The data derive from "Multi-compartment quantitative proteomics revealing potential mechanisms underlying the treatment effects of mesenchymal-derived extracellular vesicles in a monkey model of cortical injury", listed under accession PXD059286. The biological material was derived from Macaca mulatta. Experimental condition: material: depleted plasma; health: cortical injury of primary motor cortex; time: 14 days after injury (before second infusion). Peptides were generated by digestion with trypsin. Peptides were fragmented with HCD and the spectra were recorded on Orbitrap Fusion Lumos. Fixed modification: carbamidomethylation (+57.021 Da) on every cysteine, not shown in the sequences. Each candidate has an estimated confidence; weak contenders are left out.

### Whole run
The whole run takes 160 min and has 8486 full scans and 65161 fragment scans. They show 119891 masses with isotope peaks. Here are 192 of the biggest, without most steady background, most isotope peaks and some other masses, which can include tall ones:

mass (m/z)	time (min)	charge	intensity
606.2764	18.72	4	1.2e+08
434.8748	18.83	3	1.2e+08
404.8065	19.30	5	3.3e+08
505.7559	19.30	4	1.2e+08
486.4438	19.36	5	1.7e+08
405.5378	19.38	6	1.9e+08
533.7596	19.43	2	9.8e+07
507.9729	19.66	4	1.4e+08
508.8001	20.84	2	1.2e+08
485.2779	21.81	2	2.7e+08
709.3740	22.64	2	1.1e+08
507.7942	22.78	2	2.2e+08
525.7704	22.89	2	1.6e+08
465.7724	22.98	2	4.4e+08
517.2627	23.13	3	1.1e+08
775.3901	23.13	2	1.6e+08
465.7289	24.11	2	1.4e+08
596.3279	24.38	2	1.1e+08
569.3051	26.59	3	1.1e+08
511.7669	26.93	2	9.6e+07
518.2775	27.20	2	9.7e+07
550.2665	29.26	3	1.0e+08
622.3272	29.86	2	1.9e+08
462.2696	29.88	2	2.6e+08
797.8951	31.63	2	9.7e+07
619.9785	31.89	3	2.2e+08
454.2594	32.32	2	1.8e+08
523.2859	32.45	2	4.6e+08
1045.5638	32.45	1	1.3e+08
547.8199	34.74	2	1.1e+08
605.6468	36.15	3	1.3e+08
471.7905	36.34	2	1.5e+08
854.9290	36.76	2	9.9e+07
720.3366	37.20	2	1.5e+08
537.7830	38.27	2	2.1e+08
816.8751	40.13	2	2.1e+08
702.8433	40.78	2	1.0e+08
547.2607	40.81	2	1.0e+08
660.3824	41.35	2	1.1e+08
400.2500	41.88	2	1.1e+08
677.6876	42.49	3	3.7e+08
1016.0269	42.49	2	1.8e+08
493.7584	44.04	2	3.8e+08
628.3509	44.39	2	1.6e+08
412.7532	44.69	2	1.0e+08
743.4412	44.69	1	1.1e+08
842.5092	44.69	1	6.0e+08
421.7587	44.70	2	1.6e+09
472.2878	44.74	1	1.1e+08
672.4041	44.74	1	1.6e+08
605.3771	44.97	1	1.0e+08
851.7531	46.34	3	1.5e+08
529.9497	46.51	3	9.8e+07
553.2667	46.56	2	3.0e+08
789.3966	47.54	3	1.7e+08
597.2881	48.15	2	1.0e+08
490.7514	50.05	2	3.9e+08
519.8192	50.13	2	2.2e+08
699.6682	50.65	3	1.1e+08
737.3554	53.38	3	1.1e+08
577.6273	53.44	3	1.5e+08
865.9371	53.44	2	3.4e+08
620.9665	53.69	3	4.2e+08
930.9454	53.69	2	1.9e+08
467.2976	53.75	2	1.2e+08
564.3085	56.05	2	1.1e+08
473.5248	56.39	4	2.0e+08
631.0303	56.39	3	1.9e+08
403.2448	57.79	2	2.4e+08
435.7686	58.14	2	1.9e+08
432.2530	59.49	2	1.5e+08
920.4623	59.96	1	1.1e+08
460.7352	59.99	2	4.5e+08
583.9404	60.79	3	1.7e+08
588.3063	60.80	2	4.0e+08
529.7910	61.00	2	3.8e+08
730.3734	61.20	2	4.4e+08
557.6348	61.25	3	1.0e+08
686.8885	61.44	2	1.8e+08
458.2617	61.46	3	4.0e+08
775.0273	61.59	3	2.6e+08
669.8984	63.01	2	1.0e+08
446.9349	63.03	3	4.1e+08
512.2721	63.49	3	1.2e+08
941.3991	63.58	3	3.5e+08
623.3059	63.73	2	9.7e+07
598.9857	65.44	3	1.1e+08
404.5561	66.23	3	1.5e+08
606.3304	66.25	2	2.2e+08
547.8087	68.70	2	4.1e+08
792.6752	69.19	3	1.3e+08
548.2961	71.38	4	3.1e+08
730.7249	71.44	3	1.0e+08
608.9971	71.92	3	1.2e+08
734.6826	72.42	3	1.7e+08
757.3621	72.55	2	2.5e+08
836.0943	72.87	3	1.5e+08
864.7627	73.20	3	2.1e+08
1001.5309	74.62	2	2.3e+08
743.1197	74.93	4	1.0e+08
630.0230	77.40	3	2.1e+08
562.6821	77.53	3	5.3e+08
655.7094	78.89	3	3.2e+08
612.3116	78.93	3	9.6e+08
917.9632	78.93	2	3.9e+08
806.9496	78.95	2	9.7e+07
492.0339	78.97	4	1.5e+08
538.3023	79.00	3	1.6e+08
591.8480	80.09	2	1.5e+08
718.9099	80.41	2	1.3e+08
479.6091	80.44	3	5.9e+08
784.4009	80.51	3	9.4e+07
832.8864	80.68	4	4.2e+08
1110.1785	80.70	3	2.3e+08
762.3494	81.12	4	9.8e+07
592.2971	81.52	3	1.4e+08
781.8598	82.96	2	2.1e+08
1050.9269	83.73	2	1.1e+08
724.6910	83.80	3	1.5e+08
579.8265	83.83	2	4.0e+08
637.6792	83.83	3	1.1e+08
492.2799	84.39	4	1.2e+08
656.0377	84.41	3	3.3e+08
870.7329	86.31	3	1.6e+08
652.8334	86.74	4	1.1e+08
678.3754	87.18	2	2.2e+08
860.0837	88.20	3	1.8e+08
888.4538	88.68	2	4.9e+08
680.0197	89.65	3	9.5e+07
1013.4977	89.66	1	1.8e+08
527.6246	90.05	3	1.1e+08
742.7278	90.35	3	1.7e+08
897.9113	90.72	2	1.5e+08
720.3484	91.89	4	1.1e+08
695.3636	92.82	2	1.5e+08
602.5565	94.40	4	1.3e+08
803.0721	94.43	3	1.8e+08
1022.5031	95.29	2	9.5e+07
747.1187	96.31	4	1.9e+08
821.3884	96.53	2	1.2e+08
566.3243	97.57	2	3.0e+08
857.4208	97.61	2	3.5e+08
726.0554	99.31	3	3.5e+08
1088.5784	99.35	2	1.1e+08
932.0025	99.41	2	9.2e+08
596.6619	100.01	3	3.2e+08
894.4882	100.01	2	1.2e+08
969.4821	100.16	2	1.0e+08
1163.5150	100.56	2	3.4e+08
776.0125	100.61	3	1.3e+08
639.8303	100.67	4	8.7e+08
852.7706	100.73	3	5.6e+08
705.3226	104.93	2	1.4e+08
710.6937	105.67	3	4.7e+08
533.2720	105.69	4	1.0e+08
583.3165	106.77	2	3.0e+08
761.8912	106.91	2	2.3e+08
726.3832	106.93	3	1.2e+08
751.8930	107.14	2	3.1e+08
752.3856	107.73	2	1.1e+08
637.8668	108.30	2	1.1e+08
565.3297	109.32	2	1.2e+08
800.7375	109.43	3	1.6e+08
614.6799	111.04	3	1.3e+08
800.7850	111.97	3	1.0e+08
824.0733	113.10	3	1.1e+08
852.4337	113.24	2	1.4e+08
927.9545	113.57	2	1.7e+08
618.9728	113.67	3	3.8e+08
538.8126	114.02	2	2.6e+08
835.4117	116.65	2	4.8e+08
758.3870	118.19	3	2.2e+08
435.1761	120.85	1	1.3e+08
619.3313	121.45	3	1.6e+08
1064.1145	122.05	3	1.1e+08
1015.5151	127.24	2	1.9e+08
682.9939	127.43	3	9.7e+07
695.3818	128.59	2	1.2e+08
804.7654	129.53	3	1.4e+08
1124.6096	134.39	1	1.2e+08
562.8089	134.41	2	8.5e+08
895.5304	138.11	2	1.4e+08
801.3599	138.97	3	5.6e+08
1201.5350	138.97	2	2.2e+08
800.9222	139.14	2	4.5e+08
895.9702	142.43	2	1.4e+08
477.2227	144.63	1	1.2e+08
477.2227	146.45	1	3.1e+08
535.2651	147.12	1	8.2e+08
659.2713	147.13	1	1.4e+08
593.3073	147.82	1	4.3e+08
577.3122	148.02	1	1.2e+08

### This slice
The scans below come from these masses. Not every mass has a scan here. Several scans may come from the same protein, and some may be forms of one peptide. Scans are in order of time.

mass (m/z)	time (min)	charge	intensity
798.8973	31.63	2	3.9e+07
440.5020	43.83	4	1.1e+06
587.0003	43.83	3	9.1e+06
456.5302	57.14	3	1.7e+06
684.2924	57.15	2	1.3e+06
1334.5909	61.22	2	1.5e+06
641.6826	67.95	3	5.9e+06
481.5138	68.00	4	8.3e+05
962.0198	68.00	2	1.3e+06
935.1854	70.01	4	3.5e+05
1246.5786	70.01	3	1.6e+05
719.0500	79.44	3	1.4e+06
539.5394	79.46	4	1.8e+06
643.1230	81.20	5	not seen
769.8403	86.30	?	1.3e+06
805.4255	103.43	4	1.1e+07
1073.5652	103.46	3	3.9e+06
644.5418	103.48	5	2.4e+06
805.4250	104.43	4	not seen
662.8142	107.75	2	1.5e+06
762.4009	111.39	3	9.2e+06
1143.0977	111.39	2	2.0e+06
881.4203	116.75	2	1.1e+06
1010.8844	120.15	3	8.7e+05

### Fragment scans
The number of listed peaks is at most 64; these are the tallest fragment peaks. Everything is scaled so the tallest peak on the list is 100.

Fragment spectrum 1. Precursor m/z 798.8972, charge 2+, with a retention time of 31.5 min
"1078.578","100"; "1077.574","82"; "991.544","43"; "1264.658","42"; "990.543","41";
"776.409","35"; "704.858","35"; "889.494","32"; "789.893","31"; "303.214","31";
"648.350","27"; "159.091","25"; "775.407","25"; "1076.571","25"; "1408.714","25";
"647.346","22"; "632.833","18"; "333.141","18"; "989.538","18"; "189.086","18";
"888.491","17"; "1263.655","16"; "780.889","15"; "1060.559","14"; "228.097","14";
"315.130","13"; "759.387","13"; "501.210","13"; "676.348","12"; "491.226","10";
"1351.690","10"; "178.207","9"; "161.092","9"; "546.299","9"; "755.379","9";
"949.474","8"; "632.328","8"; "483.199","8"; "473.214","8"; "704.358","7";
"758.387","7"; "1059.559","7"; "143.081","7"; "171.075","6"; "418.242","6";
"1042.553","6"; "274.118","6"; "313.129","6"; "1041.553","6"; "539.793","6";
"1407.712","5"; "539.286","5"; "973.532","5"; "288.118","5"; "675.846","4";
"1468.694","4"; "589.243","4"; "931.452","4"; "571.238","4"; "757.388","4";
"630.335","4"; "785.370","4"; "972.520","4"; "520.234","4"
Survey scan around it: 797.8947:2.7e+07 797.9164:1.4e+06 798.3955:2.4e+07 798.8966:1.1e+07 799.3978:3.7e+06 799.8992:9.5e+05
Peak labels: -
Candidate peptides: unknown
Seems to contain ions of: STGSWSTLQTQDRK [z=2] - b2 (189.086), y2 (303.214), b4 (333.141), y3 (418.242), y4 (546.299), y5 (647.346), y6 (775.407), y7 (888.491), y8 (989.538), y9 (1076.571)

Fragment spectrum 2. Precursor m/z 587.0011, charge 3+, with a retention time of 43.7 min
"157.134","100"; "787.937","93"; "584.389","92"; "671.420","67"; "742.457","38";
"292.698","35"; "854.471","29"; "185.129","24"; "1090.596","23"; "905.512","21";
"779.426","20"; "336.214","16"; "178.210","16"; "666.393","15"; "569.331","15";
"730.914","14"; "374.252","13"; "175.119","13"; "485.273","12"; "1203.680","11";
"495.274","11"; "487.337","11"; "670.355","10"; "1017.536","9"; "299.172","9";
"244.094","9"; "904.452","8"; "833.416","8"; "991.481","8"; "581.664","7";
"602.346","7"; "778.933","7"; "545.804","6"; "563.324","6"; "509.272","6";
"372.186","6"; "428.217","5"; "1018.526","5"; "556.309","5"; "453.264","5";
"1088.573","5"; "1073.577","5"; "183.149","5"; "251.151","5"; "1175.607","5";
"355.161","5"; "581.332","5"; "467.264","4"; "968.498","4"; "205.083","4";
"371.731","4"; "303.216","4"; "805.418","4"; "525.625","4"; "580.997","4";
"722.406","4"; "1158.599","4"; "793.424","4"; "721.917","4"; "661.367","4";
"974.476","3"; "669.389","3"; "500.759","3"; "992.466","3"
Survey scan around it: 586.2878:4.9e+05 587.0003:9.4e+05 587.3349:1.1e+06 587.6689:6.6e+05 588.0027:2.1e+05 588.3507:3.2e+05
Peak labels: a2 (157.134), y14^2 (787.937), y5 (584.389), y6 (671.420), y7 (742.457), y5^2 (292.698), b8 (854.471), b2 (185.129), y10 (1090.596), y14-NH3^2 (779.426), y6^2 (336.214), y12^2 (666.393), y13^2 (730.914), y3 (374.252), y1 (175.119), int INEK (485.273), y11 (1203.680), y4 (487.337), b9 (1017.536), b3 (299.172), int NE (244.094), parent-H2O^3+2i (581.664), y11^2 (602.346), y14-H2O^2 (778.933), y10^2 (545.804), y15^3 (563.324), b9^2 (509.272), int NEK (372.186), b4 (428.217), b5 (556.309), y8^2 (453.264), b10 (1088.573), y10-NH3 (1073.577), b11 (1175.607), parent-H2O^3+i (581.332), y7^2 (371.731), y2 (303.216), y14^3 (525.625), parent-H2O^3 (580.997), y13-NH3^2 (722.406), b6 (669.389), b9-NH3^2 (500.759)
Candidate peptides:
* AINEKLGQYASPLAKR | leaning

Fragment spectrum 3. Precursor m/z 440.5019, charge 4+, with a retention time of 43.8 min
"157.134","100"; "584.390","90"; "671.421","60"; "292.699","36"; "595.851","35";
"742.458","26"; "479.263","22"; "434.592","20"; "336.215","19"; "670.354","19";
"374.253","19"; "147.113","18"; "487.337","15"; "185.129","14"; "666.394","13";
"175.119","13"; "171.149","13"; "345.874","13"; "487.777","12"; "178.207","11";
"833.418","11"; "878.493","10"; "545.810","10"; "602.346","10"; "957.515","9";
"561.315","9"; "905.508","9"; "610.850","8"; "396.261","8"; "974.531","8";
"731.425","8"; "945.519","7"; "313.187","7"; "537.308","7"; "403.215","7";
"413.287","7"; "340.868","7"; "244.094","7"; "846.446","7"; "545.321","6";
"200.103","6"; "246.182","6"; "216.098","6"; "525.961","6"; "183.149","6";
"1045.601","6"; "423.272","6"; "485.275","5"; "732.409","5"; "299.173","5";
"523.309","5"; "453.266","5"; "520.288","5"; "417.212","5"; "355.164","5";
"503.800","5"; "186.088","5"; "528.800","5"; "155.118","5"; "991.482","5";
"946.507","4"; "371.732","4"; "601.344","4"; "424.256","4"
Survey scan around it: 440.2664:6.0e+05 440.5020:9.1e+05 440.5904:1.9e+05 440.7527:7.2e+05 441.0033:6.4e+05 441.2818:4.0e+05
Peak labels: a2 (157.134), y5 (584.390), y6 (671.421), y5^2 (292.699), y7 (742.458), y6^2 (336.215), y3 (374.253), y4 (487.337), b2 (185.129), y12^2 (666.394), y1 (175.119), y10^2 (545.810), y11^2 (602.346), int NE (244.094), int NE-CO (216.098), int INEK (485.275), b3 (299.173), y8^2 (453.266), int GQ (186.088), y7^2 (371.732)
Candidate peptides:
* AINEKLGQYASPLAKR | leaning

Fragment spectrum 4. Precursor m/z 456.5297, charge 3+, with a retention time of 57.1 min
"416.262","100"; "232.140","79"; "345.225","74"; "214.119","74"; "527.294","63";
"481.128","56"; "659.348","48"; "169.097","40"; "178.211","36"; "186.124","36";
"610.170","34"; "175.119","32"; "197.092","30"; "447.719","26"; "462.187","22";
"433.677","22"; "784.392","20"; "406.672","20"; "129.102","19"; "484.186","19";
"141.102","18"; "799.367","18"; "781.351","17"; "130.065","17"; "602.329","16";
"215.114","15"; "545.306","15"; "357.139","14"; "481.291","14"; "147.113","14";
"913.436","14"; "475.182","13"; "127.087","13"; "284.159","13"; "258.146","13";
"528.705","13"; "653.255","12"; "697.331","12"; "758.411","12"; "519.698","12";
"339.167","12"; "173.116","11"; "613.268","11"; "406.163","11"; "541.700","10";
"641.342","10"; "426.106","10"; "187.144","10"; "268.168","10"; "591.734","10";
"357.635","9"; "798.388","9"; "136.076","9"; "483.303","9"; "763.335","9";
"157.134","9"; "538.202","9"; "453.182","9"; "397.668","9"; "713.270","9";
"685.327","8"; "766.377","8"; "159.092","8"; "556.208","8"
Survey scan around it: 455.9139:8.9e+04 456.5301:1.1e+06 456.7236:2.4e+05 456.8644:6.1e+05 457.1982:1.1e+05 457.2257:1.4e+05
Peak labels: y4 (416.262), y2 (232.140), y3 (345.225), b2 (214.119), y5-H2O (527.294), b4 (481.128), y7 (659.348), a2 (186.124), b5 (610.170), y1 (175.119), b2-NH3 (197.092), y6 (602.329), y2-NH3 (215.114), y5 (545.306), y8 (758.411), y10-NH3^2 (519.698), y3^2 (173.116), y7-H2O (641.342)
Candidate peptides:
* VNVDEVGGEALGR plus an iron(III) ion in place of three protons (+52.911 Da), site not determined | fairly confident

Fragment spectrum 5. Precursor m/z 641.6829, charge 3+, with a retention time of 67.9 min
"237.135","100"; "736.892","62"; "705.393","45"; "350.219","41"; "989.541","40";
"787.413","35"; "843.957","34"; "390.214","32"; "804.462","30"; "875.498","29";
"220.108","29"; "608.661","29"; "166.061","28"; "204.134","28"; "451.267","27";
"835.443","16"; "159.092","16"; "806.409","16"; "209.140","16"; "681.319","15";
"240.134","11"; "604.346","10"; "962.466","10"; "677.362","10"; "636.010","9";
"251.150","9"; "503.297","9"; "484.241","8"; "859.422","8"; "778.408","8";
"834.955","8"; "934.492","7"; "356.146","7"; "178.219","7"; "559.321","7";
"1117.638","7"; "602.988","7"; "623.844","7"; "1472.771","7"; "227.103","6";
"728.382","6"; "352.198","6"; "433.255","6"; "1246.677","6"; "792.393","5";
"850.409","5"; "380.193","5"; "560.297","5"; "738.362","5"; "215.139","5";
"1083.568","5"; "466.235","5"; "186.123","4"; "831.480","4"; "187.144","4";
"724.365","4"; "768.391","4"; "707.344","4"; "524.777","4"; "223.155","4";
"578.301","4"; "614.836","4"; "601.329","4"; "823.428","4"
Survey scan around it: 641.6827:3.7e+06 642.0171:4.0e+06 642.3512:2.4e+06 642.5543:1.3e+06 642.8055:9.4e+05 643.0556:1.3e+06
Peak labels: b2 (237.135), y13^2 (736.892), y6 (705.393), b3 (350.219), y9 (989.541), y14^2 (787.413), y15^2 (843.957), y3 (390.214), y7 (804.462), y8 (875.498), y16^3 (608.661), y2 (204.134), b4 (451.267), y15-NH3^2 (835.443), W immonium (159.092), b7 (806.409), a2 (209.140), y5 (604.346), b6 (677.362), parent-NH3^3 (636.010), int HL (251.150), y4 (503.297), int PEEK (484.241), y14-H2O^2 (778.408), y15-H2O^2 (834.955), b8 (934.492), int PEE (356.146), y10^2 (559.321), y10 (1117.638), y11^2 (623.844), y13 (1472.771), int PE (227.103), y13-NH3^2 (728.382), int HLT (352.198), b4-H2O (433.255), y11 (1246.677), b10^2 (560.297), int LT (215.139), y2-H2O (186.123), int LT-CO (187.144), b9^2 (524.777), int HL-CO (223.155), y11-H2O^2 (614.836)
Candidate peptides:
* VHLTPEEKNAVTTLWGK | confident

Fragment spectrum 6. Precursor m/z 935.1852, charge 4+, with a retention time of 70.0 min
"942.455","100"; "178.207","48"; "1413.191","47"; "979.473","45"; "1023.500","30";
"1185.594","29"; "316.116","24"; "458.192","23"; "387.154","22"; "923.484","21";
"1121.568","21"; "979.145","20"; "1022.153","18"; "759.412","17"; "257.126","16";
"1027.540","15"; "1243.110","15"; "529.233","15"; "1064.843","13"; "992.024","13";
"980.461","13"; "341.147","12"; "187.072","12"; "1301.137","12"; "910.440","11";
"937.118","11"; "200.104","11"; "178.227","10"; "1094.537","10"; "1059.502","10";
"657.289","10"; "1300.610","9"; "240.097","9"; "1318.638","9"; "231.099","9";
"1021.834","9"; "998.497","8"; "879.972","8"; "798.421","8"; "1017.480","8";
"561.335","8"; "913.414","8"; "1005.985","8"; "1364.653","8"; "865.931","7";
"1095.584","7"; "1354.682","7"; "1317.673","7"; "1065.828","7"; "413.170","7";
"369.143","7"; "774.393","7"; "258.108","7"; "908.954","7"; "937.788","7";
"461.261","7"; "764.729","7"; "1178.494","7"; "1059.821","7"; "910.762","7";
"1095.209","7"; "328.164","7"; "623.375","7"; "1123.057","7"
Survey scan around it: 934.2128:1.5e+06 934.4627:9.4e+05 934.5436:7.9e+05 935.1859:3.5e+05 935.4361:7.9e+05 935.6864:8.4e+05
Peak labels: y27^3 (942.455), y27^2 (1413.191), y22^2 (1185.594), b3 (316.116), b5 (458.192), b4 (387.154), y17^2 (923.484), y21^2 (1121.568), y7 (759.412), int QQ (257.126), y19^2 (1027.540), y23^2 (1243.110), b6 (529.233), y18^2 (992.024), int PEN (341.147), b2 (187.072), int AQ (200.104), b7 (657.289), y24^2 (1300.610), y16^2 (879.972), b9 (913.414), y26^2 (1364.653), y13 (1354.682), b4-H2O (369.143), int AQQ (328.164)
Candidate peptides:
* ADEAAAQQQPGADDQGMAHSFTRPENAALPLSESAR | confident

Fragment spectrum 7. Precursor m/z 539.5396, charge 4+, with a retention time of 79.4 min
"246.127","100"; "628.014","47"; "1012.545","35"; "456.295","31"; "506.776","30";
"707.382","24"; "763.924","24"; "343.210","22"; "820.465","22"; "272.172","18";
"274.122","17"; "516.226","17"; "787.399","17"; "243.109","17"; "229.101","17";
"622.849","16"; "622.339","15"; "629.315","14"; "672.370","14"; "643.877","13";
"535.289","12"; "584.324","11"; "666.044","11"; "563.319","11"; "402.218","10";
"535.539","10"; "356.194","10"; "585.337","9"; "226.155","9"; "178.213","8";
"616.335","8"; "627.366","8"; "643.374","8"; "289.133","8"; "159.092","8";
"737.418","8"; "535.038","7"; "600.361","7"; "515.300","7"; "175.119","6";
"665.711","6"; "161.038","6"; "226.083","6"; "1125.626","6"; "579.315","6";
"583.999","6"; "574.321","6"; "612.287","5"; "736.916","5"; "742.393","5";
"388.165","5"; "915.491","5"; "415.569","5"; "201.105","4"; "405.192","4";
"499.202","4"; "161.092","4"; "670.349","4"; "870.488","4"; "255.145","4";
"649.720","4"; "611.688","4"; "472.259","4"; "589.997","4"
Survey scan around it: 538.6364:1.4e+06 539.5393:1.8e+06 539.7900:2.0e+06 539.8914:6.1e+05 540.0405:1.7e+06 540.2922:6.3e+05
Peak labels: b10 (1012.545), b10^2 (506.776), y12^2 (707.382), y13^2 (763.924), b6 (629.315), parent-NH3^4 (535.289), parent-NH3^4+i (535.539), int NLQ (356.194), W immonium (159.092), parent-H2O^4 (535.038), y1 (175.119), b6-NH3 (612.287), y7 (870.488)
Candidate peptides:
* TKDLGNLQAASWRLQNPSR | fairly confident

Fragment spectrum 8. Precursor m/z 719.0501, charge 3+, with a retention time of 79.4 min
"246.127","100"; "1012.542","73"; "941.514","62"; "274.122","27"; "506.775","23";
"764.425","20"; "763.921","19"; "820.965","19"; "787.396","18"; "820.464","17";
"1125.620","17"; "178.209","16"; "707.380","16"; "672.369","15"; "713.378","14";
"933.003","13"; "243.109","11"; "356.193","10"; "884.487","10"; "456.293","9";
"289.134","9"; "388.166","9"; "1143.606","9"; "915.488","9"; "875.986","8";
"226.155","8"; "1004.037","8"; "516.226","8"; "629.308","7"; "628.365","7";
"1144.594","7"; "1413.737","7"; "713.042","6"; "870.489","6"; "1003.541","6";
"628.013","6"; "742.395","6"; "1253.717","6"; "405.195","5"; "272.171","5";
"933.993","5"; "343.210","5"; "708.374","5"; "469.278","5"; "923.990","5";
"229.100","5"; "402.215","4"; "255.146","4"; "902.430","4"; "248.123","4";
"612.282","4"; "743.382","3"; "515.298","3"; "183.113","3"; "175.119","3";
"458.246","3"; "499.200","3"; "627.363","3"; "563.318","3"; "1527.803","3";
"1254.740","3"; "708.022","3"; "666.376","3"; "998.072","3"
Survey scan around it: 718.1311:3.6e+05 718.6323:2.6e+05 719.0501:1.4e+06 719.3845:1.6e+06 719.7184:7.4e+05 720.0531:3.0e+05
The same neutral mass as scan 7, at another charge and at about the same time. Recurring here: that scan's b10, b10^2, y1, y7, y12^2 and y13^2.
Peak labels: b10 (1012.542), b9 (941.514), b10^2 (506.775), y13^2+i (764.425), y13^2 (763.921), y12^2 (707.380), parent-NH3^3 (713.378), int NLQ (356.193), y9 (1143.606), y12 (1413.737), parent-H2O^3 (713.042), y7 (870.489), y1 (175.119)
Candidate peptides:
* TKDLGNLQAASWRLQNPSR | fairly confident

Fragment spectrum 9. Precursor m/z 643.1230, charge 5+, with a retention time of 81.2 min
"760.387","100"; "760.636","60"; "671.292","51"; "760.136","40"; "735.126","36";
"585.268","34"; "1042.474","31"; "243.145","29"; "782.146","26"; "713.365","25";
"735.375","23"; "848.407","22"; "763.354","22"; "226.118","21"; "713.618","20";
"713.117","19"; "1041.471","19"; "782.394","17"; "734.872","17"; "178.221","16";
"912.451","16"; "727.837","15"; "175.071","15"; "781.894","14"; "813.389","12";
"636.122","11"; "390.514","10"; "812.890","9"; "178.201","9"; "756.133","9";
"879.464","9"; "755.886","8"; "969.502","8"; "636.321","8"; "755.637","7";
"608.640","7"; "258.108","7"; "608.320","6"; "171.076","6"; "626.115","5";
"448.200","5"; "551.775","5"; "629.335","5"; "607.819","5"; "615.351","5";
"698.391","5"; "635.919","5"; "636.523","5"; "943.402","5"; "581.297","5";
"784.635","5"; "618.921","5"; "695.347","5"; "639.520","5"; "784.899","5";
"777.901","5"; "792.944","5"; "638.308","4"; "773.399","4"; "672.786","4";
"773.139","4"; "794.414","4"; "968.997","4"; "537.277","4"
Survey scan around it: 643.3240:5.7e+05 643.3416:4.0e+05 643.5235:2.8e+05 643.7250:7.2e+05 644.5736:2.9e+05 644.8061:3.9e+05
Peak labels: y11^2 (671.292), y9^2 (585.268), y15^2 (848.407), y13^2 (763.354), y16^2 (912.451), y12^2 (727.837), b2 (175.071), y14^2+i (813.389), y9^3 (390.514), y14^2 (812.890), b16^2 (879.464), y17^2+i (969.502), y16^3 (608.640), b3-H2O (258.108), parent-H2O^5 (639.520), b11^2 (638.308), b14^2 (794.414), y17^2 (968.997)
Candidate peptides:
* SSTSPDRIFFHLKAVALGDGGHYTCRYR | tentative

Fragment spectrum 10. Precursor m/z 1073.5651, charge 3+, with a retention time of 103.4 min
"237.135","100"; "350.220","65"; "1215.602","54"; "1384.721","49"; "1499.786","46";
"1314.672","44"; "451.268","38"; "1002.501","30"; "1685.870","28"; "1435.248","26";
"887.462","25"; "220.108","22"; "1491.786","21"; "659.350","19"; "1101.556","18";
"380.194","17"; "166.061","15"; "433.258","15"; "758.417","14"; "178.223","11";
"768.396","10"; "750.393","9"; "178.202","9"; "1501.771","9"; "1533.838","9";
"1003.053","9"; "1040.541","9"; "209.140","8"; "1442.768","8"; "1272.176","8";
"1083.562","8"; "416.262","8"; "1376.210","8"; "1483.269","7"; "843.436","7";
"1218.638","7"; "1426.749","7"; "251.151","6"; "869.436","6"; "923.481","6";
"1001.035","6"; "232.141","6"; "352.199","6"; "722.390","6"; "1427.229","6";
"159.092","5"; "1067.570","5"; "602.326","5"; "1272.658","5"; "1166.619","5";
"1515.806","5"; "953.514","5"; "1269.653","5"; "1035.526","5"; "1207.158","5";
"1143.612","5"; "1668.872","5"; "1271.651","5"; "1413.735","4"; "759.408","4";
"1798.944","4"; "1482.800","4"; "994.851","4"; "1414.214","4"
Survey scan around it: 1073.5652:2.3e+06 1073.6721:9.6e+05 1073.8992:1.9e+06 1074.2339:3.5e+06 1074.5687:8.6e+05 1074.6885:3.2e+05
Compared with scan 5, this peptide measures about 1295.65 Da heavier. The peaks in common include that scan's b2, b3 and b4. Shifted by that mass, divided by the ion's charge: scan 5's y2 to 1499.786 (y15 here), y3 to 1685.870 (y16 here), y4 to 1798.944 (y17 here), y10^2 to 1207.158 (y23^2 here), y13^2 to 1384.721 (y26^2 here).
Peak labels: b2 (237.135), b3 (350.220), y12 (1215.602), y26^2 (1384.721), y15 (1499.786), y13 (1314.672), b4 (451.268), y10 (1002.501), y16 (1685.870), y27^2 (1435.248), y9 (887.462), y28^2 (1491.786), y7 (659.350), y11 (1101.556), b4-H2O (433.258), y8 (758.417), y15^2 (750.393), b14 (1533.838), y29^3 (1040.541), a2 (209.140), y14 (1442.768), b23-NH3^2 (1272.176), y11-H2O (1083.562), y4 (416.262), y26-NH3^2 (1376.210), y28-NH3^2 (1483.269), y16^2 (843.436), b11 (1218.638), y27-NH3^2 (1426.749), int HL (251.151), y19^2 (1001.035), y2 (232.141), int HLT (352.199), W immonium (159.092), parent-H2O^3 (1067.570), y6 (602.326), b21^2 (1166.619), b14-H2O (1515.806), y23^2 (1207.158), y17 (1798.944), y28-H2O^2 (1482.800)
Candidate peptides:
* VHLTPEEKNAVTTLWGKVNVDEVGGEALGR | confident

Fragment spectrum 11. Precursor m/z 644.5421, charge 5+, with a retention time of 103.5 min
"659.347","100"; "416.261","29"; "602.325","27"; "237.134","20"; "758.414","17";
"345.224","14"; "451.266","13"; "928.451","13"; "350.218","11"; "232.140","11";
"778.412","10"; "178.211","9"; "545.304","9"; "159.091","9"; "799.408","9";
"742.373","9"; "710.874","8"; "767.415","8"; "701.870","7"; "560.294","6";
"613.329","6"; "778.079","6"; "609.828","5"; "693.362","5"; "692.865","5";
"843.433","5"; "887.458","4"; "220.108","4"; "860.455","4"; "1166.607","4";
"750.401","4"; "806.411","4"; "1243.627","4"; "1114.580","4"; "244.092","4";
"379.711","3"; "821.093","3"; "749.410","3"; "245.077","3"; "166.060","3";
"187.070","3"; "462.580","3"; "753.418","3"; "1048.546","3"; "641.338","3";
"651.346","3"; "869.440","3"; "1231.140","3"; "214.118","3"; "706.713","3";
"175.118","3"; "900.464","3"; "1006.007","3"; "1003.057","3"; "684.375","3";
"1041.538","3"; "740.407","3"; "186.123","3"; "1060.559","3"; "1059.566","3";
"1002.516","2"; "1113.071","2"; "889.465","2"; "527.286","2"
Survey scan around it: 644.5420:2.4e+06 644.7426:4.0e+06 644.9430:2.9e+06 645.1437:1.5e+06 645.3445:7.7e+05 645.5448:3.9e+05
The same neutral mass as scan 10, in a different charge state and at about the same time. Shared peaks include that scan's y2, y4, y6, y7, y8, y9, y15^2 and y16^2.
Peak labels: y7 (659.347), y4 (416.261), y6 (602.325), b2 (237.134), y8 (758.414), y3 (345.224), b4 (451.266), b3 (350.218), y2 (232.140), a7 (778.412), y5 (545.304), W immonium (159.091), b13^2 (710.874), b14^2 (767.415), b13-H2O^2 (701.870), b10^2 (560.294), b21^3 (778.079), b11^2 (609.828), y16^2 (843.433), y9 (887.458), b15^2 (860.455), b21^2 (1166.607), y15^2 (750.401), b7 (806.411), int GGE (244.092), y8^2 (379.711), b22^3 (821.093), int DE (245.077), int GE (187.070), b9 (1048.546), y7-H2O (641.338), b12-H2O^2 (651.346), y9-H2O (869.440), b22^2 (1231.140), int VN (214.118), b19^3 (706.713), y1 (175.118), y8-H2O (740.407), int GK (186.123), b19^2 (1059.566)
Candidate peptides:
* VHLTPEEKNAVTTLWGKVNVDEVGGEALGR | confident

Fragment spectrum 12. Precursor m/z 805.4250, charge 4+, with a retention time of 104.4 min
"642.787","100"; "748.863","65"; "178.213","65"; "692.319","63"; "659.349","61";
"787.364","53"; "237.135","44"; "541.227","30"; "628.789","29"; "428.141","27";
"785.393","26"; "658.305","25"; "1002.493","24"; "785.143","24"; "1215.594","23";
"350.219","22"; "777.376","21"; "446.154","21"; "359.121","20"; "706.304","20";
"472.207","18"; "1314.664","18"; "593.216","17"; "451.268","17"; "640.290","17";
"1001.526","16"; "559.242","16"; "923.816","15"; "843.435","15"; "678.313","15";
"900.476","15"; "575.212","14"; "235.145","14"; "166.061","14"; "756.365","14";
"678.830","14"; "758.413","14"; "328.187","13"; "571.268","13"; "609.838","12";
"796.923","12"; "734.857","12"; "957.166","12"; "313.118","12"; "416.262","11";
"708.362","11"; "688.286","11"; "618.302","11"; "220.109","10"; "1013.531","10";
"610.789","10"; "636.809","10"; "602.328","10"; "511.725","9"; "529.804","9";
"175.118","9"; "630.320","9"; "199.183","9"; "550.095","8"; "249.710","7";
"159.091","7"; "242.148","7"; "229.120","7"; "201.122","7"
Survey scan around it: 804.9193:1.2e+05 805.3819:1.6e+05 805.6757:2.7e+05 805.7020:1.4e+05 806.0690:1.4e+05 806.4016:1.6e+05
Same neutral mass as scan 10, at another charge. Shared peaks include that scan's y4, y6, y7, y8, y10, y12, y13 and y16^2.
Peak labels: y7 (659.349), b2 (237.135), y10 (1002.493), y12 (1215.594), b3 (350.219), y13 (1314.664), b4 (451.268), y16^2 (843.435), y8 (758.413), b11^2 (609.838), y27^3 (957.166), y4 (416.262), y6 (602.328), y1 (175.118), W immonium (159.091), int ALG (242.148)
Candidate peptides:
* VHLTPEEKNAVTTLWGKVNVDEVGGEALGR | fairly confident

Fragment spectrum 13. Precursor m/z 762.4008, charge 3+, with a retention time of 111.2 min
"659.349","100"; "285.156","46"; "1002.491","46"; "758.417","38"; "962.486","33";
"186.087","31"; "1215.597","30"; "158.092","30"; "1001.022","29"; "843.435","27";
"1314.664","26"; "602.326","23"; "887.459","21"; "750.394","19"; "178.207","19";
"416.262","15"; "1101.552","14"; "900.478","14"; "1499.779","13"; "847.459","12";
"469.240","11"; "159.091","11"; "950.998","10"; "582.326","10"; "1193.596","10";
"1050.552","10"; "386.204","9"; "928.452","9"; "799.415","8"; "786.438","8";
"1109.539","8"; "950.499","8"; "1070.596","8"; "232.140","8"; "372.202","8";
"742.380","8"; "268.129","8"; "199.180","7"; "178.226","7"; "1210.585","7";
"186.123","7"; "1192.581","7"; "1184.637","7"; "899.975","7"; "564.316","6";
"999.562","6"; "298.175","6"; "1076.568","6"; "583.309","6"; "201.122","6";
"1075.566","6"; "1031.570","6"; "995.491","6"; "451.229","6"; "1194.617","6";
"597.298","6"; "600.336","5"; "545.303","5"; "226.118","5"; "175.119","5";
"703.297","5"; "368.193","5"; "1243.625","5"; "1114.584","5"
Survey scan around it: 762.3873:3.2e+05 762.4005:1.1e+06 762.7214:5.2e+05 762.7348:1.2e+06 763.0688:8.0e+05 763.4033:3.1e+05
Compared with scan 12, the neutral mass is about 933.49 Da lighter. Recurring here: that scan's y1, y4, y6, y7, y8, y10, y12 and y13.
Peak labels: y7 (659.349), b3 (285.156), y10 (1002.491), y8 (758.417), b19-NH3^2 (962.486), b2 (186.087), y12 (1215.597), a2 (158.092), y19^2 (1001.022), b8 (843.435), y13 (1314.664), y6 (602.326), y9 (887.459), y15^2 (750.394), y4 (416.262), y11 (1101.552), y17^2+i (900.478), y15 (1499.779), b5-H2O (469.240), W immonium (159.091), y18^2+i (950.998), b6-H2O (582.326), y20^2 (1050.552), b4 (386.204), y18^2 (950.499), b10 (1070.596), y2 (232.140), int WGK (372.202), b3-NH3 (268.129), int GK (186.123), b11 (1184.637), y17^2 (899.975), b6-NH3 (583.309), int VT (201.122), b6 (600.336), y5 (545.303), y1 (175.119), b4-H2O (368.193)
Candidate peptides:
* NAVTTLWGKVNVDEVGGEALGR | confident

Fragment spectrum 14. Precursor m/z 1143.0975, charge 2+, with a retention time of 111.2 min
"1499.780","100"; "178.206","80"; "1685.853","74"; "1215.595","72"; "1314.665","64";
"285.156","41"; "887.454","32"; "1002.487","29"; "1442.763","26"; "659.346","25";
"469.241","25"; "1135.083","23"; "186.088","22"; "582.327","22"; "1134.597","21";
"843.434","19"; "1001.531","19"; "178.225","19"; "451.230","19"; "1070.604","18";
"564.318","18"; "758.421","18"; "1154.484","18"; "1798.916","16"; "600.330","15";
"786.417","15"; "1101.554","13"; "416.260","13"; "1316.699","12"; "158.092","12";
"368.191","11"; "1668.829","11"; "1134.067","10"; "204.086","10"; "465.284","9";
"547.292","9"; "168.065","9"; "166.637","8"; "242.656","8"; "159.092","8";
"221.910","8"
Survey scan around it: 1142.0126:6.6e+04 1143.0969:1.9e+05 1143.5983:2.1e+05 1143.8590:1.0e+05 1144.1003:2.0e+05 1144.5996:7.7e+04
The same neutral mass as scan 13, at another charge and at about the same time. Shared peaks include that scan's y7, y8, y9, y10, y11, y12, y13 and y15.
Peak labels: y15 (1499.780), y16 (1685.853), y12 (1215.595), y13 (1314.665), b3 (285.156), y9 (887.454), y10 (1002.487), y14 (1442.763), y7 (659.346), b5-H2O (469.241), b2 (186.088), b6-H2O (582.327), parent-NH3^2 (1134.597), b8 (843.434), b10 (1070.604), y8 (758.421), y17 (1798.916), b6 (600.330), b7 (786.417), y11 (1101.554), y4 (416.260), a2 (158.092), b4-H2O (368.191), y16-NH3 (1668.829), W immonium (159.092)
Candidate peptides:
* NAVTTLWGKVNVDEVGGEALGR | confident

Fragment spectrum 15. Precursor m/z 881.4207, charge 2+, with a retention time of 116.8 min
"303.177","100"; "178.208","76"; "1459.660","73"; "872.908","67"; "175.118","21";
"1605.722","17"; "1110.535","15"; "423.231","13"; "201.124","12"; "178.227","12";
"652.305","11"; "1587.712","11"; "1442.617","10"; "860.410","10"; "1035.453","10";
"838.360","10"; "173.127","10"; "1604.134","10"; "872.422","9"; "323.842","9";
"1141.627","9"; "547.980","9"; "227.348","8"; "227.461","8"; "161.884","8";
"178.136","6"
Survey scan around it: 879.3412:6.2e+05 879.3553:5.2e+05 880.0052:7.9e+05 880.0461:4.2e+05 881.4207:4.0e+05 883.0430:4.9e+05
Peak labels: y3 (303.177), b12 (1459.660), parent-NH3^2 (872.908), y1 (175.118), y14 (1605.722), b9 (1110.535), y6 (652.305), b14 (1587.712), b12-NH3 (1442.617), y8 (838.360), parent-H2O^2 (872.422)
Candidate peptides:
* RSWFSFLGEAYDGAR | fairly confident

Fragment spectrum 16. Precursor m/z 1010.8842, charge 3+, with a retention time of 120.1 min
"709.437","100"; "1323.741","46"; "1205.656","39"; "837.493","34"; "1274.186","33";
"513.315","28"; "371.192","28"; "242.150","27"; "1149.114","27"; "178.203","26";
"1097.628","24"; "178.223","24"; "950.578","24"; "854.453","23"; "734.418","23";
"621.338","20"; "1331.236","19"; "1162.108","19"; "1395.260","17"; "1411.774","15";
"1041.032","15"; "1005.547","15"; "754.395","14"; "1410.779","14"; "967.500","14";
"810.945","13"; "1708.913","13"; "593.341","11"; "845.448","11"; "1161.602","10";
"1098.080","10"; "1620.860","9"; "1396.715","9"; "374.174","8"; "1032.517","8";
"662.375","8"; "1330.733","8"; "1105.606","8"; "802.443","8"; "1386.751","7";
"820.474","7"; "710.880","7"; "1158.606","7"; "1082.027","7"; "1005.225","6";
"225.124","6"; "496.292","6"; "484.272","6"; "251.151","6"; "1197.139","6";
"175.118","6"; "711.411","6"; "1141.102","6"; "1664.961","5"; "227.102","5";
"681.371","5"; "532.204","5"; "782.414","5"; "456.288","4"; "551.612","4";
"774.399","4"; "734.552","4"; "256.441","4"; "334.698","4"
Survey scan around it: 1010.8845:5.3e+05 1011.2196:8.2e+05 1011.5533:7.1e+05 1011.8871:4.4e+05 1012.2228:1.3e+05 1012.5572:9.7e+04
Peak labels: y6 (709.437), y11 (1323.741), y21^2 (1205.656), y7 (837.493), y22^2 (1274.186), y4 (513.315), b3 (371.192), b2 (242.150), y20^2 (1149.114), y8 (950.578), b15^2 (854.453), b6 (734.418), b5 (621.338), y23^2+i (1331.236), b20^2+i (1162.108), y24^2 (1395.260), y12+i (1411.774), b18^2 (1041.032), b13^2 (754.395), y12 (1410.779), b17^2 (967.500), b14^2 (810.945), a5 (593.341), b15-H2O^2 (845.448), b20^2 (1161.602), b14 (1620.860), b18-NH3^2 (1032.517), y11^2 (662.375), y23^2 (1330.733), y19^2 (1105.606), y24-NH3^2 (1386.751), y7-NH3 (820.474), b12^2 (710.880), b2-NH3 (225.124), y4-NH3 (496.292), b4 (484.272), int LH (251.151), y21-NH3^2 (1197.139), y1 (175.118), int PE (227.102)
Candidate peptides:
* LQELHLSSNRLESLSPEFLQPVPQLR | leaning

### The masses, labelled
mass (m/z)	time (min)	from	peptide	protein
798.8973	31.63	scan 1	unassigned	-
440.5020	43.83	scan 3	AINEKLGQYASPLAKR (uncertain)	-
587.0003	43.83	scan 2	AINEKLGQYASPLAKR (uncertain)	-
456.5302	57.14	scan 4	VNVDEVGGEALGR with an iron(III) ion in place of three protons (+52.911 Da) (unlocalised)	HBB (or a close relative)
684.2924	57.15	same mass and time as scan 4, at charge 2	VNVDEVGGEALGR plus an iron(III) ion in place of three protons (+52.911 Da), site not determined	HBB (or a close relative)
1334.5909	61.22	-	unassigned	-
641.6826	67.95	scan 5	VHLTPEEKNAVTTLWGK	HBB (or a close relative)
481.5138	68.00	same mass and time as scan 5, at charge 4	VHLTPEEKNAVTTLWGK	HBB (or a close relative)
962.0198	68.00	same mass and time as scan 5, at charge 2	VHLTPEEKNAVTTLWGK	HBB (or a close relative)
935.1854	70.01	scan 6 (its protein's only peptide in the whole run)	ADEAAAQQQPGADDQGMAHSFTRPENAALPLSESAR	RTD1B (rests on one peptide)
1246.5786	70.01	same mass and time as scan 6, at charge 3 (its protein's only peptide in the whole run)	ADEAAAQQQPGADDQGMAHSFTRPENAALPLSESAR	RTD1B (rests on one peptide)
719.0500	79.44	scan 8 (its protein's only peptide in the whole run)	TKDLGNLQAASWRLQNPSR	Starch-binding domain-containing protein 1 (G7MT10) (rests on one peptide)
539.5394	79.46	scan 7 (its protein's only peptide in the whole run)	TKDLGNLQAASWRLQNPSR	Starch-binding domain-containing protein 1 (G7MT10) (rests on one peptide)
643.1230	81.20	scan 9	SSTSPDRIFFHLKAVALGDGGHYTCRYR (only a guess)	-
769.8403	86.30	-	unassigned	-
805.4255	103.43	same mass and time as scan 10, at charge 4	VHLTPEEKNAVTTLWGKVNVDEVGGEALGR	HBB (or a close relative)
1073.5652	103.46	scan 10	VHLTPEEKNAVTTLWGKVNVDEVGGEALGR	HBB (or a close relative)
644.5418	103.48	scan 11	VHLTPEEKNAVTTLWGKVNVDEVGGEALGR	HBB (or a close relative)
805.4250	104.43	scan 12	VHLTPEEKNAVTTLWGKVNVDEVGGEALGR	HBB (or a close relative)
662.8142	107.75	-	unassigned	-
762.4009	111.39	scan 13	NAVTTLWGKVNVDEVGGEALGR	HBB (or a close relative)
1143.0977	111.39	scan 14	NAVTTLWGKVNVDEVGGEALGR	HBB (or a close relative)
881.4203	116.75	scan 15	RSWFSFLGEAYDGAR	SAA2
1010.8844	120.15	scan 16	LQELHLSSNRLESLSPEFLQPVPQLR (uncertain)	-

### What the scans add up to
- Scans 4, 5, 10, 11, 12, 13 and 14: 4 peptides of Hemoglobin subunit beta (HBB, P02026). These scans cover residues 1-30 of its 146 residues.